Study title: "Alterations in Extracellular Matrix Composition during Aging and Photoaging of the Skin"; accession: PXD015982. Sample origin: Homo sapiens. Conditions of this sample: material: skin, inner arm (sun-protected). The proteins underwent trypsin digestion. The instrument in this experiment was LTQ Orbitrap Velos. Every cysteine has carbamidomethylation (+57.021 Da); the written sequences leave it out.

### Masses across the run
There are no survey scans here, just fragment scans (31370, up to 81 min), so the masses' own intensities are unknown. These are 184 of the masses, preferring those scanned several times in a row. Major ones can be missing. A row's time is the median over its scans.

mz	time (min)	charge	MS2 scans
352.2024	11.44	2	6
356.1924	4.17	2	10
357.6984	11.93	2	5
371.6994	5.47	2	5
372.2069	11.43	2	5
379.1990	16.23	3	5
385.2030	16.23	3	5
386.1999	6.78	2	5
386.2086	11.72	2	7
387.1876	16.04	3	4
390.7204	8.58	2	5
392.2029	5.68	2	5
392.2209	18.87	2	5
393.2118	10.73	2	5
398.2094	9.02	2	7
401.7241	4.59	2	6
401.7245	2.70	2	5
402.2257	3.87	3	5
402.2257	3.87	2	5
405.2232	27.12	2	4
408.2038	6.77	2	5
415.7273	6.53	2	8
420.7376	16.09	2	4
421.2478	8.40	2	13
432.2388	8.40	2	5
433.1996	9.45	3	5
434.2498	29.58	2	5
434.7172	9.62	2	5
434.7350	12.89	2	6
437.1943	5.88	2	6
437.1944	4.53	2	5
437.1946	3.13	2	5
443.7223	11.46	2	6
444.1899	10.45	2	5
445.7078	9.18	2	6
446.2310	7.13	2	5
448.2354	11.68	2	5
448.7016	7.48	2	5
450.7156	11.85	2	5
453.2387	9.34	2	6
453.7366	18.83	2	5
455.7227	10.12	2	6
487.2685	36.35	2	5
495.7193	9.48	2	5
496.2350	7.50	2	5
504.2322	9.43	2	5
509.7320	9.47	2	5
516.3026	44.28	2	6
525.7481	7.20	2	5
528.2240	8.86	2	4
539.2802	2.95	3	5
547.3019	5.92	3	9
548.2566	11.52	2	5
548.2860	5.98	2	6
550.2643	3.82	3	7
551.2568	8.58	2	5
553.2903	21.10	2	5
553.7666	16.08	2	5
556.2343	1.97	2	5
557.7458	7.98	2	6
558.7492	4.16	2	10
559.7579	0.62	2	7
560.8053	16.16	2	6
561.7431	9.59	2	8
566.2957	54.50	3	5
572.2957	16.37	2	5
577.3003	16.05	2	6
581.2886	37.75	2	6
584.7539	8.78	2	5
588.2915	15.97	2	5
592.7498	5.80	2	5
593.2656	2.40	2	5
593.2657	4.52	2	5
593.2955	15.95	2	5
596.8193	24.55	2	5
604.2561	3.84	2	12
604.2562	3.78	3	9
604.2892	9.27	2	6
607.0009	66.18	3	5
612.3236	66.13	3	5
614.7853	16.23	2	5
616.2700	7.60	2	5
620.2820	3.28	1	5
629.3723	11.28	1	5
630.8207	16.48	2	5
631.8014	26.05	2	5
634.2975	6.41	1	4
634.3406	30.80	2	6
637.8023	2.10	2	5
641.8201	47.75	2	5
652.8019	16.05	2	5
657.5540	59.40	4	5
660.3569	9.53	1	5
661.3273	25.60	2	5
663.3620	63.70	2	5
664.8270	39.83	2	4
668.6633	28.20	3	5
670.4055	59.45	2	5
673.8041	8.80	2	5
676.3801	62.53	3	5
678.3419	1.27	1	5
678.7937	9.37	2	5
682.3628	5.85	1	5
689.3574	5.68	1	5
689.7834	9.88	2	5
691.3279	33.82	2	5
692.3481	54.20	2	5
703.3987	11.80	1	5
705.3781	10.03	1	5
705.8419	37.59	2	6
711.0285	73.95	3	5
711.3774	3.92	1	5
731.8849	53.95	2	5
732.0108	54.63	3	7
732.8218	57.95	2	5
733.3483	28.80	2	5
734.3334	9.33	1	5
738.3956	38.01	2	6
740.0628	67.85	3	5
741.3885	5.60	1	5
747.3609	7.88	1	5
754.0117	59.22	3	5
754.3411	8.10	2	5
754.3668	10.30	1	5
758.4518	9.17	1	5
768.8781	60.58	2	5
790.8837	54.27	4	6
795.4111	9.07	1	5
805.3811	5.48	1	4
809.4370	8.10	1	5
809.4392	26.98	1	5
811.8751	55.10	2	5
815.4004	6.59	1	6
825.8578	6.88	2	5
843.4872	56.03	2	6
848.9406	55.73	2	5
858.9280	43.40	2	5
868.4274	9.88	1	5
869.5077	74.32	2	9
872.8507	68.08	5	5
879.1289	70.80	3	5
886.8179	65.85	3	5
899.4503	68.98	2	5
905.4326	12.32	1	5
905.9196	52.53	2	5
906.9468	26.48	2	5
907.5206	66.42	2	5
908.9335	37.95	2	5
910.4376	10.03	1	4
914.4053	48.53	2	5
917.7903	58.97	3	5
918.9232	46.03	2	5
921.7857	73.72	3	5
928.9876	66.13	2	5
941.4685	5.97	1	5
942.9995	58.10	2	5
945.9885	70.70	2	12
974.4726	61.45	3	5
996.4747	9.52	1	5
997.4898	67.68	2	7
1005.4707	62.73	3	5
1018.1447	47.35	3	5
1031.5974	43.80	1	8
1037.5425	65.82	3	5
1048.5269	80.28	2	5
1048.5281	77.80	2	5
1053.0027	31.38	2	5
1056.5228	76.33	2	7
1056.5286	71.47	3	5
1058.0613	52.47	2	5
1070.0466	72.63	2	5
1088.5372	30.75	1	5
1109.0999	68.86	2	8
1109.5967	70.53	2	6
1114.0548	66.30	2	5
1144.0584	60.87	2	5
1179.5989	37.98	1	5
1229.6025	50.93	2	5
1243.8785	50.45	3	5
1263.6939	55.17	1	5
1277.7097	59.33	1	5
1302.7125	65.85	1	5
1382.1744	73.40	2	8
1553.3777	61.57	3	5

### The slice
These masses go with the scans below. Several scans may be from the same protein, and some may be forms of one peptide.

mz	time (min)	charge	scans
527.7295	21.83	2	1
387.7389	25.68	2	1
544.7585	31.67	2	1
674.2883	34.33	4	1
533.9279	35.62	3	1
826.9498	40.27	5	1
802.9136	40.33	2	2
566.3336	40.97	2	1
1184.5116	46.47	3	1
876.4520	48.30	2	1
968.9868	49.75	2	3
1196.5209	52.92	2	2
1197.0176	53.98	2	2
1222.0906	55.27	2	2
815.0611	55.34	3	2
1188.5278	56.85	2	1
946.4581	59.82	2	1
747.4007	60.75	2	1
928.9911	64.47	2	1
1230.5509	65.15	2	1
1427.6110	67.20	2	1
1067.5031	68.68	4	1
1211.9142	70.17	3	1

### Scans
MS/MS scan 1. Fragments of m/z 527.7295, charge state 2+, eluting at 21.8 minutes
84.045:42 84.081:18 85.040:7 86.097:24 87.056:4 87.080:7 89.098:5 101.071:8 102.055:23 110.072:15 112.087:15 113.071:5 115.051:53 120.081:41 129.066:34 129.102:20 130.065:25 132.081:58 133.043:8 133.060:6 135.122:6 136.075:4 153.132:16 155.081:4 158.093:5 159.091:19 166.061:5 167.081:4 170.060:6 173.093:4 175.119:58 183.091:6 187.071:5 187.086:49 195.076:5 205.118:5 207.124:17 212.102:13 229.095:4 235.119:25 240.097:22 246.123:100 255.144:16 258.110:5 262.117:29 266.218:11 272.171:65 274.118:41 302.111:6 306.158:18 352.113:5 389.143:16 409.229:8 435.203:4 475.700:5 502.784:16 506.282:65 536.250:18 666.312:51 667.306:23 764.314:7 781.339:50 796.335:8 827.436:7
Assigned peaks: 175.119: y1, 272.171: y2, 409.229: y3, 506.282: y4, 666.312: y5, 781.339: y6, 274.118: b2, 389.143: b3, 158.093: y1-NH3, 255.144: y2-NH3, 764.314: y6-NH3, 475.700: y7-NH3++, 246.123: a2, 207.124: internal PH-CO, 235.119: internal PH, 302.111: internal WD, 110.072: Imm-H, 112.087: Imm-R-NH3, 133.043: Imm-C(cam), 159.091: Imm-W
Best candidate: SWDCPHPR
Reliability: 99%
Source protein: CCN family member 5 (CCN5, O76076)

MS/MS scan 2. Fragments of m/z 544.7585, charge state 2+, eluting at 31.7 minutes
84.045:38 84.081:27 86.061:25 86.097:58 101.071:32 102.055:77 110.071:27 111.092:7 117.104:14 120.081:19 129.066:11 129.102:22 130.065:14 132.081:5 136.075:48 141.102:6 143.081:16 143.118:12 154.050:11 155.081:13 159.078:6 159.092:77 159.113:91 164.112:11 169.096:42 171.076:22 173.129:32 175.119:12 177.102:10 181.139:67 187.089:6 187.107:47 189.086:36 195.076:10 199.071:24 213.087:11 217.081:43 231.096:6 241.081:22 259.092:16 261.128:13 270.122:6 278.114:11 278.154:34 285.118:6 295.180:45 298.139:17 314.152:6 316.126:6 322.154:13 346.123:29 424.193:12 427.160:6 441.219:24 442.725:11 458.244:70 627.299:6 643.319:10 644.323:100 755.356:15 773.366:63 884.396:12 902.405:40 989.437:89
Assigned peaks: 181.139: y1, 295.180: y2, 458.244: y3, 644.323: y4, 773.366: y5, 902.405: y6, 989.437: y7, 187.107: b2, 164.112: y1-NH3, 278.154: y2-NH3, 441.219: y3-NH3, 627.299: y4-NH3, 314.152: y4-NH3++, 755.356: y5-H2O, 884.396: y6-H2O, 169.096: b2-H2O, 298.139: b3-H2O, 159.113: a2, 189.086: internal SE-CO, 199.071: internal SE-H2O, 217.081: internal SE, 231.096: internal EE-CO, 241.081: internal EE-H2O, 259.092: internal EE, 278.114: internal YN, 316.126: internal EW, 346.123: internal SEE, 84.045: Imm-E-H2O, 102.055: Imm-E, 136.075: Imm-Y, 159.092: Imm-W
Best candidate: VSEEWYNR(+6.02)
Reliability: 99%
Source protein: Collagen alpha-1(XIV) chain (COL14A1, Q05707)

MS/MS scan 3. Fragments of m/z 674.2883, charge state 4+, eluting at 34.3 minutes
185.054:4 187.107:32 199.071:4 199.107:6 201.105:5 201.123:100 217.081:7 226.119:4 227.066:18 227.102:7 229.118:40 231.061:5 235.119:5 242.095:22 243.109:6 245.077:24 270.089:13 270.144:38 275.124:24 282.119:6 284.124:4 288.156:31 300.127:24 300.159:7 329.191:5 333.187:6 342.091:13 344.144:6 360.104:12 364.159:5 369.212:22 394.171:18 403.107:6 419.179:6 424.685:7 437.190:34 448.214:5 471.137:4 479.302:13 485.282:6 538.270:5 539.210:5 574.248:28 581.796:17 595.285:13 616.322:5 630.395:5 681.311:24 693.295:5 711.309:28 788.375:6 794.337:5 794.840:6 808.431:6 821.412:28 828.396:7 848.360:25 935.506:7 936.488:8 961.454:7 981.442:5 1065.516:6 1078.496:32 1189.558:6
Assigned peaks: 243.109: y2, 300.127: y3, 437.190: y4, 574.248: y5, 711.309: y6, 848.360: y7, 424.685: y7++, 961.454: y8, 1189.558: y10, 595.285: y10++, 681.311: y12++, 187.107: b2, 288.156: b3, 282.119: y3-H2O, 419.179: y4-H2O, 693.295: y6-H2O, 794.337: y14-H2O++, 270.144: b3-H2O, 369.212: b4-H2O, 342.091: internal EDD-H2O, 344.144: internal VED, 360.104: internal EDD, 403.107: internal DGDD, 794.840: y14-H2O++ iso1
Best candidate: SVTVVEDDEDEDGDDLLHHHHGSH
Reliability: 90%
Source protein: Prelamin-A/C (LMNA, P02545)

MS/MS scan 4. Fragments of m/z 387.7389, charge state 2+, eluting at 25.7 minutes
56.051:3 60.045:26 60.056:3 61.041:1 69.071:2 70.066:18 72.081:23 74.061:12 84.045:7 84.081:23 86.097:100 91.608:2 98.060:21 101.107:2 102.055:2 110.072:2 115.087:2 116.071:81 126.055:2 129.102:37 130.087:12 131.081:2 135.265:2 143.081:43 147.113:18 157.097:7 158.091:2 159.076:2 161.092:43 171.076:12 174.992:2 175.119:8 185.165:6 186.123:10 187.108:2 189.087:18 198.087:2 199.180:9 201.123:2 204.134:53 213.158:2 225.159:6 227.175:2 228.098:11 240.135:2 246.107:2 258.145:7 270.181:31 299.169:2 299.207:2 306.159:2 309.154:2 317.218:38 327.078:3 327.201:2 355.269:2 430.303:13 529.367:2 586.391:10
Assigned peaks: 147.113: y1, 204.134: y2, 317.218: y3, 430.303: y4, 529.367: y5, 586.391: y6, 189.087: b2, 246.107: b3, 129.102: y1-H2O, 130.087: y1-NH3, 186.123: y2-H2O, 187.108: y2-NH3, 299.207: y3-H2O, 171.076: b2-H2O, 228.098: b3-H2O, 60.045: a1, 161.092: a2, 131.081: internal TG-CO, 157.097: internal GV, 159.076: internal TG, 185.165: internal VI-CO, 199.180: internal IL-CO, 213.158: internal VI, 227.175: internal IL, 240.135: internal TGV-H2O, 258.145: internal TGV, 270.181: internal GVI, 72.081: Imm-V, 74.061: Imm-T, 84.081: Imm-K-NH3, 86.097: Imm-L/I, 101.107: Imm-K
Best candidate: STGVILGK
Reliability: 99%
Source protein: Desmocollin-3 (DSC3, Q14574)

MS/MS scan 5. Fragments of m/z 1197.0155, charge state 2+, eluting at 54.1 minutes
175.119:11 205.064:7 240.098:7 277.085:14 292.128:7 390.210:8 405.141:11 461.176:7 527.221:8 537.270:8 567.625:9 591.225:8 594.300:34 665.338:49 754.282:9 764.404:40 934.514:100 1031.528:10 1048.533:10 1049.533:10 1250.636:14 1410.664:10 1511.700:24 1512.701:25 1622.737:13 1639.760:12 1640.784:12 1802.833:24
Assigned peaks: 175.119: y1, 390.210: y3, 537.270: y4, 594.300: y5, 665.338: y6, 764.404: y7, 934.514: y9, 1049.533: y10, 1250.636: y12, 1410.664: y13, 1511.700: y14, 1639.760: y15, 1802.833: y16, 405.141: b4, 591.225: b5, 754.282: b6, 1031.528: y10-H2O, 1622.737: y15-NH3, 527.221: b5-CH4SO, 205.064: internal GM(+15.99), 277.085: internal M(+15.99)E, 292.128: internal YQ, 1512.701: y14 iso1
Best candidate: AGM(+15.99)EWYQTCSNN(+0.98)GLVAGFQSR
Reliability: 90%
Alternative assignments: AGMEW(+15.99)YQTCSNN(+0.98)GLVAGFQSR, 5%
The peaks do not settle the modification site.
Source protein: Dermatopontin (DPT, Q07507)

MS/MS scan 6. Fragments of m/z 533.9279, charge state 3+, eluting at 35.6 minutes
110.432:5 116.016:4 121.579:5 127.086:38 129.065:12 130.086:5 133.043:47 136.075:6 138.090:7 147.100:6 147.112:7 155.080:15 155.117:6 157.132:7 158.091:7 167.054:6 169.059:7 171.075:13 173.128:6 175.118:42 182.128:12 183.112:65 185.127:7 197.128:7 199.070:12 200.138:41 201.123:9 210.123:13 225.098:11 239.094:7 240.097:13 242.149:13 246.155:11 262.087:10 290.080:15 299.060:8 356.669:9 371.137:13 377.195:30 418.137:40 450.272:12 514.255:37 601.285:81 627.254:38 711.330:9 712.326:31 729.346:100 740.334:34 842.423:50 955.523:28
Assigned peaks: 175.118: y1, 246.155: y2, 377.195: y3, 514.255: y4, 601.285: y5, 729.346: y6, 842.423: y7, 955.523: y8, 158.091: y1-NH3, 711.330: y6-H2O, 712.326: y6-NH3, 356.669: y6-NH3++, 210.123: b2-H2O, 371.137: b3-NH3, 627.254: b5-H2O, 740.334: b6-H2O, 200.138: a2, 225.098: internal SH, 242.149: internal QL, 262.087: internal CE-CO, 290.080: internal CE, 418.137: internal CEQ, 133.043: Imm-C(cam)
Best candidate: QVCEQLIQSHMAR
Reliability: 99%
Source protein: Collagen alpha-1(XIV) chain (COL14A1, Q05707)

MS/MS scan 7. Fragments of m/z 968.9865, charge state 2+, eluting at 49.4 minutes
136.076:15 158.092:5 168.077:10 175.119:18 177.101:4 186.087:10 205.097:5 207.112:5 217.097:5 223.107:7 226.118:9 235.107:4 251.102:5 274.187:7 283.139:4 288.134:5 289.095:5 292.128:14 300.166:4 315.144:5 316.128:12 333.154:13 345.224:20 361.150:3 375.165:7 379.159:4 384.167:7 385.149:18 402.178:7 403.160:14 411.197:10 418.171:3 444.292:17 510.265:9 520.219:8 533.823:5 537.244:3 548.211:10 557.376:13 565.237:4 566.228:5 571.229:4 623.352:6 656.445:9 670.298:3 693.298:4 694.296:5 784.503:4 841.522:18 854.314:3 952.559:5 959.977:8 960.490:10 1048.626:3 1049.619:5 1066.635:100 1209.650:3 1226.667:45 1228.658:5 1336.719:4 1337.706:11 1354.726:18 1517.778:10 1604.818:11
Assigned peaks: 175.119: y1, 274.187: y2, 345.224: y3, 444.292: y4, 557.376: y5, 656.445: y6, 784.503: y7, 841.522: y8, 1066.635: y10, 533.823: y10++, 1226.667: y11, 1354.726: y12, 1517.778: y13, 1604.818: y14, 186.087: b2, 333.154: b3, 952.559: y9-NH3, 1337.706: y12-NH3, 168.077: b2-H2O, 315.144: b3-H2O, 316.128: b3-NH3, 402.178: b4-H2O, 403.160: b4-NH3, 565.237: b5-H2O, 566.228: b5-NH3, 693.298: b6-H2O, 854.314: b7-NH3, 158.092: a2, 959.977: p-H2O++, 177.101: internal GF-CO, 205.097: internal GF, 207.112: internal FS-CO, 217.097: internal FS-H2O, 223.107: internal SY-CO, 226.118: internal PQ, 235.107: internal FS, 251.102: internal SY, 283.139: internal PQG, 289.095: internal QC, 292.128: internal YQ, 361.150: internal SYQ-H2O, 379.159: internal SYQ, 411.197: internal PQGQ, 510.265: internal PQGQV, 623.352: internal PQGQVI, 136.076: Imm-Y
Best candidate: QGFSYQCPQGQVIVAVR
Reliability: 99%
Source protein: Dermatopontin (DPT, Q07507)

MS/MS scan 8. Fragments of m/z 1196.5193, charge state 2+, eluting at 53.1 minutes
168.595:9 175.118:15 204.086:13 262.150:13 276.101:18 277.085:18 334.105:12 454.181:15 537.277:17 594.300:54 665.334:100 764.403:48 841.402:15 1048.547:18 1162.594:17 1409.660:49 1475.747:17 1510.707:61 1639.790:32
Compared with scan 5, this peptide measures about 0.99 Da lighter. Recurring here: that scan's y1, y4, y5, y6 and y7. Moved by the same mass: that scan's y10 to 1048.547, y13 to 1409.660, y14 to 1510.707.
Assigned peaks: 175.118: y1, 262.150: y2, 537.277: y4, 594.300: y5, 665.334: y6, 764.403: y7, 1048.547: y10, 1162.594: y11, 1409.660: y13, 1510.707: y14, 276.101: b3, 277.085: internal M(+15.99)E, 334.105: internal GM(+15.99)E
Best candidate: AGM(+15.99)EWYQTCSNNGLVAGFQSR
Reliability: 99%
Source protein: Dermatopontin (DPT, Q07507)

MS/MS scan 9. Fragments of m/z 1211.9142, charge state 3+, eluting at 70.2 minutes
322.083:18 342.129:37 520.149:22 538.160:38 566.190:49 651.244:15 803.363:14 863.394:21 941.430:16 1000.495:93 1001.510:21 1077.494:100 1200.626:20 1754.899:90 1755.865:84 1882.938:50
Assigned peaks: 1000.495: y9, 1200.626: y11, 1754.899: y15, 1882.938: y17, 566.190: b5, 863.394: b8, 1077.494: b10, 1001.510: y18-H2O++, 342.129: internal PDE
Best candidate: M(+15.99)GYTD(-18.01)ILAVDPDEPVHGAPFYFSLPNTSPEISR
Reliability: 30%
Alternative assignments: M(+15.99)GYT(-18.01)DILAVDPDEPVHGAPFYFSLPNTSPEISR, 5%
The peaks do not settle the modification site.
Source protein: Desmocollin-3 (DSC3, Q14574), if the peptide is right

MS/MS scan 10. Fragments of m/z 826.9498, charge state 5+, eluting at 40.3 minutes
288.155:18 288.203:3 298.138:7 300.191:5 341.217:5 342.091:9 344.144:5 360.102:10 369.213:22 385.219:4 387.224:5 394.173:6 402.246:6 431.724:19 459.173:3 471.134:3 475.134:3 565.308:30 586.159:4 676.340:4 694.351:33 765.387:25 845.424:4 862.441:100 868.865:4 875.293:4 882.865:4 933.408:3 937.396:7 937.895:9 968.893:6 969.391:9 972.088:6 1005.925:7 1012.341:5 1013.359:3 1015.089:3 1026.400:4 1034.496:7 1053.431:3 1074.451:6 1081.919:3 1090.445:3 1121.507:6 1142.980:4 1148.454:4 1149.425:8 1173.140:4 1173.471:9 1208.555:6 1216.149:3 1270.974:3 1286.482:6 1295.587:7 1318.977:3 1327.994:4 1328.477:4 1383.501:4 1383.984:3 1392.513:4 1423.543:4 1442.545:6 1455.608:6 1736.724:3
Against scan 3, this peptide measures about 1436.59 Da heavier. Recurring here: scan 3's b3. Moved by the same mass, divided by the ion's charge: scan 3's y3 to 1736.724 (y16 here), y7++ to 1142.980 (y20++ here).
Assigned peaks: 288.203: y2, 402.246: y3, 565.308: y4, 694.351: y5, 765.387: y6, 862.441: y7, 431.724: y7++, 1034.496: y9, 1121.507: y10, 1208.555: y11, 1295.587: y12, 1455.608: y13, 1736.724: y16, 868.865: y16++, 937.396: y17++, 1005.925: y18++, 1074.451: y19++, 1142.980: y20++, 933.408: y25+++, 288.155: b3, 387.224: b4, 1090.445: b30+++, 385.219: y3-NH3, 676.340: y5-H2O, 845.424: y7-NH3, 369.213: b4-H2O, 298.138: internal PAE, 300.191: internal VTV, 342.091: internal EDD-H2O, 344.144: internal VED, 360.102: internal EDD, 459.173: internal VEDD, 475.134: internal DDED, 937.895: y17++ iso1
Best candidate: SVTVVEDDEDEDGDDLLHHHHGSHCSSSGDPAEYNLR
Reliability: 99%
Source protein: Prelamin-A/C (LMNA, P02545)

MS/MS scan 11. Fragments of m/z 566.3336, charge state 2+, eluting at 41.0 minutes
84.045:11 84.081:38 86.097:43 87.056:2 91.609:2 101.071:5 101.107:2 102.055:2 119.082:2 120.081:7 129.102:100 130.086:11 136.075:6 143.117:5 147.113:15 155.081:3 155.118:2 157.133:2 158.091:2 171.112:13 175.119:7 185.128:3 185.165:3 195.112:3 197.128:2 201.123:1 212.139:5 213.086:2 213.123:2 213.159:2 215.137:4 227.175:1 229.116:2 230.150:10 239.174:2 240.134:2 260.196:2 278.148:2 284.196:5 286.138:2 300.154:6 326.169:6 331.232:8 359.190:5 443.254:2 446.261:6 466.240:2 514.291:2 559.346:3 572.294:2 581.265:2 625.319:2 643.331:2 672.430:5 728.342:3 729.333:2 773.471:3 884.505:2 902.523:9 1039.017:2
Assigned peaks: 147.113: y1, 260.196: y2, 331.232: y3, 446.261: y4, 559.346: y5, 672.430: y6, 773.471: y7, 902.523: y8, 230.150: b2, 359.190: b3, 129.102: y1-H2O, 130.086: y1-NH3, 884.505: y8-H2O, 443.254: y8-NH3++, 212.139: b2-H2O, 213.123: b2-NH3, 300.154: internal LDA, 84.045: Imm-E-H2O, 84.081: Imm-K-NH3, 86.097: Imm-L/I, 101.107: Imm-K, 102.055: Imm-E
Best candidate: TKETLLDAIK
Reliability: 99%
Source protein: Collagen alpha-1(XIV) chain (COL14A1, Q05707)

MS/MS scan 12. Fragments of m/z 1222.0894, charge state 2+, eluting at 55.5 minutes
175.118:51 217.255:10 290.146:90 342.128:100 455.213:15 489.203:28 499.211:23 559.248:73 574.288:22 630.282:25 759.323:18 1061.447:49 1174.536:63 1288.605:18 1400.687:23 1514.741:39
Assigned peaks: 175.118: y1, 290.146: y2, 559.248: y5, 630.282: y6, 759.323: y7, 1061.447: y10, 1174.536: y11, 1400.687: y13, 1514.741: y14, 489.203: b4, 342.128: internal PED, 455.213: internal PEDL
Best candidate: FPEDLAQQNLIISNTEAPGDDR
Reliability: 90%
Source protein: Desmocollin-3 (DSC3, Q14574)

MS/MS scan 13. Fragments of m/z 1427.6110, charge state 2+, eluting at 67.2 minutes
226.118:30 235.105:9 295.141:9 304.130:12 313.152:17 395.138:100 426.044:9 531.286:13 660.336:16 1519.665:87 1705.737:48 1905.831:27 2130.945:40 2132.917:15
Assigned peaks: 531.286: y4, 660.336: y5, 1519.665: y11, 1705.737: y13, 1905.831: y15, 2130.945: y17, 235.105: b2, 395.138: b3, 226.118: internal PQ, 295.141: internal PQS-H2O, 313.152: internal PQS
Best candidate: YACMPTPQSLGEPTECWWEEINR
Reliability: 90%
Source protein: Dermatopontin (DPT, Q07507)

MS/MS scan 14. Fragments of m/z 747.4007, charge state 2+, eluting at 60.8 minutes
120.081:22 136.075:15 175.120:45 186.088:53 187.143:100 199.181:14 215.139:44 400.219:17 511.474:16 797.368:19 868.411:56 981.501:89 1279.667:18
Assigned peaks: 175.120: y1, 797.368: y7, 868.411: y8, 981.501: y9, 1279.667: y12, 215.139: b2, 400.219: b4, 187.143: a2, 186.088: internal GQ, 120.081: Imm-F
Best candidate: TIGQILASTEAFSR
Reliability: 90%
Source protein: Stabilin-1 (STAB1, Q9NY15)

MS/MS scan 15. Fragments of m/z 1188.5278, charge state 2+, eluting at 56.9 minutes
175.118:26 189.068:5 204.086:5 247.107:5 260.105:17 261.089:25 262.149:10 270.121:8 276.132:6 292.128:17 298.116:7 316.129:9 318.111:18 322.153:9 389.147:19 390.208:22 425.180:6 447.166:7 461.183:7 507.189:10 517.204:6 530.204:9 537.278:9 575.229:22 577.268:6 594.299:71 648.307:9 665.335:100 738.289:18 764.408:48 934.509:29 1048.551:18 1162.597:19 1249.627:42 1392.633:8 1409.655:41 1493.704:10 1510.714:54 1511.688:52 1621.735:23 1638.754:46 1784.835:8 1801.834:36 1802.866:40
Compared with scan 8, this peptide measures about 15.98 Da lighter. Recurring here: scan 8's y4, y5, y6, y7, y10, y11, y13 and y14.
Assigned peaks: 175.118: y1, 262.149: y2, 390.208: y3, 537.278: y4, 594.299: y5, 665.335: y6, 764.408: y7, 934.509: y9, 1048.551: y10, 1162.597: y11, 1249.627: y12, 1409.655: y13, 1510.714: y14, 1638.754: y15, 1801.834: y16, 260.105: b3, 389.147: b4, 575.229: b5, 738.289: b6, 577.268: y5-NH3, 648.307: y6-NH3, 1392.633: y13-NH3, 1621.735: y15-NH3, 189.068: internal GM, 261.089: internal ME, 276.132: internal FQ, 292.128: internal YQ, 298.116: internal EW-H2O, 316.129: internal EW, 318.111: internal GME, 447.166: internal MEW
Best candidate: AGMEWYQTCSNNGLVAGFQSR
Reliability: 99%
Source protein: Dermatopontin (DPT, Q07507)

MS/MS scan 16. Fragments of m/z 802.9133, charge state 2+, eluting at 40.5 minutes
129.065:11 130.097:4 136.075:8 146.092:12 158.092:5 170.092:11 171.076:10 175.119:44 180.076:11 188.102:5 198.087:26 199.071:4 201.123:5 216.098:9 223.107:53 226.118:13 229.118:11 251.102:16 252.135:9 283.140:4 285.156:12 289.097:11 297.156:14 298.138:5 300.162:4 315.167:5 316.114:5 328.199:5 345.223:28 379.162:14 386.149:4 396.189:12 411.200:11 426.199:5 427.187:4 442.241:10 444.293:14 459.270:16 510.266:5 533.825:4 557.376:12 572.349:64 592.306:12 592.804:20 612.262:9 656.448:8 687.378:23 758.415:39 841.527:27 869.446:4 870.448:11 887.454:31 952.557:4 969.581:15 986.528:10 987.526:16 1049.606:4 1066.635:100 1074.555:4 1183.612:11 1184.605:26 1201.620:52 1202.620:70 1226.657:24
Against scan 7, this peptide measures about 332.15 Da lighter. The peaks in common include scan 7's y3, y4, y5, y6, y8, y10, y10++ and y11.
Assigned peaks: 175.119: y1, 345.223: y3, 444.293: y4, 557.376: y5, 656.448: y6, 841.527: y8, 969.581: y9, 1066.635: y10, 533.825: y10++, 1226.657: y11, 251.102: b2, 379.162: b3, 158.092: y1-NH3, 328.199: y3-NH3, 952.557: y9-NH3, 1049.606: y10-NH3, 223.107: a2, 283.140: internal PQG, 285.156: internal GQV, 386.149: internal QCP, 411.200: internal PQGQ, 510.266: internal PQGQV, 136.075: Imm-Y
Best candidate: SYQCPQGQVIVAVR
Reliability: 99%
Source protein: Dermatopontin (DPT, Q07507)

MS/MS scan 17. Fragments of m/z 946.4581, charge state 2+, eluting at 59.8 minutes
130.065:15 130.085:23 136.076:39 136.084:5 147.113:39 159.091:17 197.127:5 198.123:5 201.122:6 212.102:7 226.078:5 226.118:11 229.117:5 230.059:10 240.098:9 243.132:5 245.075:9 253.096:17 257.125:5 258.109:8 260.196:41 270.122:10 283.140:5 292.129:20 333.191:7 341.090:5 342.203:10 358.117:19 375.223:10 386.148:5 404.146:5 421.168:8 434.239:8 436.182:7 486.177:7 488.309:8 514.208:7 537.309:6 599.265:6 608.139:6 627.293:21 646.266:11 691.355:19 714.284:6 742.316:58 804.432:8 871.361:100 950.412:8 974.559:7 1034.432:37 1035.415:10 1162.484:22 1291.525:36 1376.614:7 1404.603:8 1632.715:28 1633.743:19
Assigned peaks: no ion series assigned
Best candidate: unidentified

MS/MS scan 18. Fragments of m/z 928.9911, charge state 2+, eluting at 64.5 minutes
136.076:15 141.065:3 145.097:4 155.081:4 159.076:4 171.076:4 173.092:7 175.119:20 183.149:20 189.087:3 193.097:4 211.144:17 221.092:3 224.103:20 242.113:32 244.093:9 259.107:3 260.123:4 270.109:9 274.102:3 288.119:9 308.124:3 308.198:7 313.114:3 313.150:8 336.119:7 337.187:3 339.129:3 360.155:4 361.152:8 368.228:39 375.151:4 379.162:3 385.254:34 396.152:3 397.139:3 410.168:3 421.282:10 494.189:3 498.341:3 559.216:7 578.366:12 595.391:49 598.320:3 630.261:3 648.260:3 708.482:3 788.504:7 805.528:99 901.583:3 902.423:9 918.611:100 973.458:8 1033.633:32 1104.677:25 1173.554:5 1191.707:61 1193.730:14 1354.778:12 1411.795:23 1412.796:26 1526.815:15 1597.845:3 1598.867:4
Assigned peaks: 175.119: y1, 385.254: y3, 498.341: y4, 595.391: y5, 708.482: y6, 805.528: y7, 918.611: y8, 1033.633: y9, 1104.677: y10, 1191.707: y11, 1354.778: y12, 1411.795: y13, 1526.815: y14, 1597.845: y15, 159.076: b2, 260.123: b3, 368.228: y3-NH3, 578.366: y5-NH3, 788.504: y7-NH3, 901.583: y8-NH3, 141.065: b2-H2O, 242.113: b3-H2O, 313.150: b4-H2O, 648.260: b7-H2O, 145.097: internal TA-CO, 155.081: internal TA-H2O, 171.076: internal ST-H2O, 173.092: internal TA, 183.149: internal LP-CO, 189.087: internal ST, 193.097: internal GY-CO, 211.144: internal LP, 221.092: internal GY, 244.093: internal ADG, 270.109: internal TAD-H2O, 274.102: internal SAD, 288.119: internal TAD, 308.124: internal GYS, 308.198: internal PLP, 336.119: internal DGY, 375.151: internal STAD, 379.162: internal GYSA, 421.282: internal LPLP, 136.076: Imm-Y, 1412.796: y13 iso1
Best candidate: ASTADGYSADLPLPLPIR
Reliability: 99%
Source protein: Desmocollin-3 (DSC3, Q14574)

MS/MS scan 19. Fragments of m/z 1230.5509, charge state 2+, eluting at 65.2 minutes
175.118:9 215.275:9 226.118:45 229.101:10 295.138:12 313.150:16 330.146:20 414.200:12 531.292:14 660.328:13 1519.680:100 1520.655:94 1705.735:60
Against scan 13, this peptide measures about 394.12 Da lighter. Recurring here: that scan's y4, y5, y11 and y13.
Assigned peaks: 175.118: y1, 531.292: y4, 660.328: y5, 1519.680: y11, 1705.735: y13, 229.101: b2, 330.146: b3, 226.118: internal PQ, 295.138: internal PQS-H2O, 313.150: internal PQS, 414.200: internal TPQS
Best candidate: MPTPQSLGEPTECWWEEINR
Reliability: 90%
Source protein: Dermatopontin (DPT, Q07507)

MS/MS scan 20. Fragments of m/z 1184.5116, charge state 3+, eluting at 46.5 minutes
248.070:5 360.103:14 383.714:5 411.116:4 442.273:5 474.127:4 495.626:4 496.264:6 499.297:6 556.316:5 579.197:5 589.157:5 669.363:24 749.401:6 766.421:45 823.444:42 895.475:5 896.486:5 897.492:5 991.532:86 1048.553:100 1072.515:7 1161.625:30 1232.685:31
Assigned peaks: 442.273: y4, 499.297: y5, 556.316: y6, 669.363: y7, 766.421: y8, 383.714: y8++, 823.444: y9, 991.532: y11, 496.264: y11++, 1048.553: y12, 1161.625: y13, 1232.685: y14, 360.103: b3, 749.401: y8-NH3, 589.157: b5-H2O, 248.070: internal SC
Best candidate: DDESCPDLPHSCSCSETNEVALGPAGPP(+15.99)GGPGLR
Reliability: 40%
Source protein: Collagen alpha-1(XIV) chain (COL14A1, Q05707), if the peptide is right

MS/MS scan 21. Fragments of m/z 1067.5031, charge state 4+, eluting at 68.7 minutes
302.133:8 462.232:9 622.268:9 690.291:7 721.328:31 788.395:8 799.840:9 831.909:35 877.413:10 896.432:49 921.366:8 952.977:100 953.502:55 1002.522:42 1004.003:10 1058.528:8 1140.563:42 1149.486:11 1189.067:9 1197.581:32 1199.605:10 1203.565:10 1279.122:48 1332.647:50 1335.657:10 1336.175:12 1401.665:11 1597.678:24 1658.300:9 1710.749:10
Assigned peaks: 462.232: y4, 622.268: y5, 721.328: y6, 877.413: y8, 1332.647: y13, 788.395: y15++, 831.909: y16++, 896.432: y17++, 952.977: y18++, 1002.522: y19++, 1140.563: y21++, 1197.581: y22++, 1279.122: y23++, 1335.657: y24++, 1149.486: b10, 1597.678: b14, 1710.749: b15, 1058.528: y20-NH3++, 1189.067: y22-NH3++, 690.291: b12-H2O++, 302.133: internal TEA
Best candidate: VEDENDNHPVFTEAIYNFEVLESSRPGTTVGVVCATDR
Reliability: 90%
Source protein: Desmocollin-3 (DSC3, Q14574)

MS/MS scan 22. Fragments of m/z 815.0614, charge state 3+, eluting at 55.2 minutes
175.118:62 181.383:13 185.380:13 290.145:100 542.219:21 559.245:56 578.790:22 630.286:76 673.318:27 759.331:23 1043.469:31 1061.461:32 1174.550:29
Same neutral mass as scan 12, at another charge and at about the same time. Recurring here: scan 12's y1, y2, y5, y6, y7, y10 and y11.
Assigned peaks: 175.118: y1, 290.145: y2, 559.245: y5, 630.286: y6, 759.331: y7, 1061.461: y10, 1174.550: y11, 673.318: b6, 1043.469: b9, 542.219: y5-NH3
Best candidate: FPEDLAQQNLIISNTEAPGDDR
Reliability: 90%
Source protein: Desmocollin-3 (DSC3, Q14574)

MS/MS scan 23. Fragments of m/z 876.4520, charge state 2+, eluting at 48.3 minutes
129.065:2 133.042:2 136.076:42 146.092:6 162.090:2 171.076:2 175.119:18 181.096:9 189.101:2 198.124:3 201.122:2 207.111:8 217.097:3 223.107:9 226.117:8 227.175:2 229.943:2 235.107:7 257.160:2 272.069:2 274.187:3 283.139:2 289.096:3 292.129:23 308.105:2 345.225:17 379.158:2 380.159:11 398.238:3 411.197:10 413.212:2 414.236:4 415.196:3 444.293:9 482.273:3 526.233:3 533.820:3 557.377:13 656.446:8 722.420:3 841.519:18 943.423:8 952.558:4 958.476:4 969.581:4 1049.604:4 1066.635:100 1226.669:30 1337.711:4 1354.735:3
Relative to scan 16, this peptide measures about 147.08 Da heavier. The peaks in common include that scan's y4, y5, y6, y8, y9, y10, y10++ and y11. Shifted by that mass: that scan's b3 to 526.233 (b4 here).
Assigned peaks: 175.119: y1, 274.187: y2, 345.225: y3, 444.293: y4, 557.377: y5, 656.446: y6, 841.519: y8, 969.581: y9, 1066.635: y10, 533.820: y10++, 1226.669: y11, 1354.735: y12, 235.107: b2, 526.233: b4, 257.160: y2-NH3, 952.558: y9-NH3, 1049.604: y10-NH3, 1337.711: y12-NH3, 217.097: b2-H2O, 380.159: b3-H2O, 207.111: a2, 198.124: internal PQ-CO, 226.117: internal PQ, 283.139: internal PQG, 289.096: internal QC, 292.129: internal YQ, 379.158: internal SYQ, 398.238: internal GQVI, 411.197: internal PQGQ, 413.212: internal QGQV, 133.042: Imm-C(cam), 136.076: Imm-Y
Best candidate: FSYQCPQGQVIVAVR
Reliability: 90%
Source protein: Dermatopontin (DPT, Q07507)

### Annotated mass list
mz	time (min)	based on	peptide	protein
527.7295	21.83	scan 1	SWDCPHPR	CCN5
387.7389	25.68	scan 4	STGVILGK	DSC3
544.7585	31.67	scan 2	VSEEWYNR(+6.02)	COL14A1
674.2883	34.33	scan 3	SVTVVEDDEDEDGDDLLHHHHGSH	LMNA
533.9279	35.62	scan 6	QVCEQLIQSHMAR	COL14A1
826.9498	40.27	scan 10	SVTVVEDDEDEDGDDLLHHHHGSHCSSSGDPAEYNLR	LMNA
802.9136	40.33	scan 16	SYQCPQGQVIVAVR	DPT
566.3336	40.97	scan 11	TKETLLDAIK	COL14A1
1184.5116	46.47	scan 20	DDESCPDLPHSCSCSETNEVALGPAGPP(+15.99)GGPGLR (only a guess)	COL14A1, if the peptide is right
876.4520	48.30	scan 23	FSYQCPQGQVIVAVR	DPT
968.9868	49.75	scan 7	QGFSYQCPQGQVIVAVR	DPT
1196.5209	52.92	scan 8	AGM(+15.99)EWYQTCSNNGLVAGFQSR	DPT
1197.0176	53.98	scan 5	AGM(+15.99)EWYQTCSNN(+0.98)GLVAGFQSR (site uncertain)	DPT
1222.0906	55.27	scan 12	FPEDLAQQNLIISNTEAPGDDR	DSC3
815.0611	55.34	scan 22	FPEDLAQQNLIISNTEAPGDDR	DSC3
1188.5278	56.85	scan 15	AGMEWYQTCSNNGLVAGFQSR	DPT
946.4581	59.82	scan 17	unlabelled	-
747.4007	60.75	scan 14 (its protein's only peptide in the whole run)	TIGQILASTEAFSR	STAB1 (rests on one peptide)
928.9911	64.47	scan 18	ASTADGYSADLPLPLPIR	DSC3
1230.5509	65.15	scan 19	MPTPQSLGEPTECWWEEINR	DPT
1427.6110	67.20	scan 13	YACMPTPQSLGEPTECWWEEINR	DPT
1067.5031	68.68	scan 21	VEDENDNHPVFTEAIYNFEVLESSRPGTTVGVVCATDR	DSC3
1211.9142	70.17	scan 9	M(+15.99)GYTD(-18.01)ILAVDPDEPVHGAPFYFSLPNTSPEISR (only a guess)	DSC3, if the peptide is right

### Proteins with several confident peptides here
- Scans 2, 6 and 11: 3 peptides of Collagen alpha-1(XIV) chain (COL14A1, Q05707). These scans cover residues 837-844, 1092-1101 and 1622-1634 of its 1796 residues. Scan 20 may belong here too.
- Scans 3 and 10: 2 peptides of Prelamin-A/C (LMNA, P02545). These scans cover residues 546-582 of its 664 residues.
- Scans 4, 12, 18, 21 and 22: 4 peptides of Desmocollin-3 (DSC3, Q14574). These scans cover residues 215-270, 683-690 and 723-744 of its 896 residues. Scan 9 may belong here too.
- Scans 5, 7, 8, 13, 15, 16, 19 and 23: 6 peptides of Dermatopontin (DPT, Q07507). These scans cover residues 44-60 and 75-118 of its 201 residues.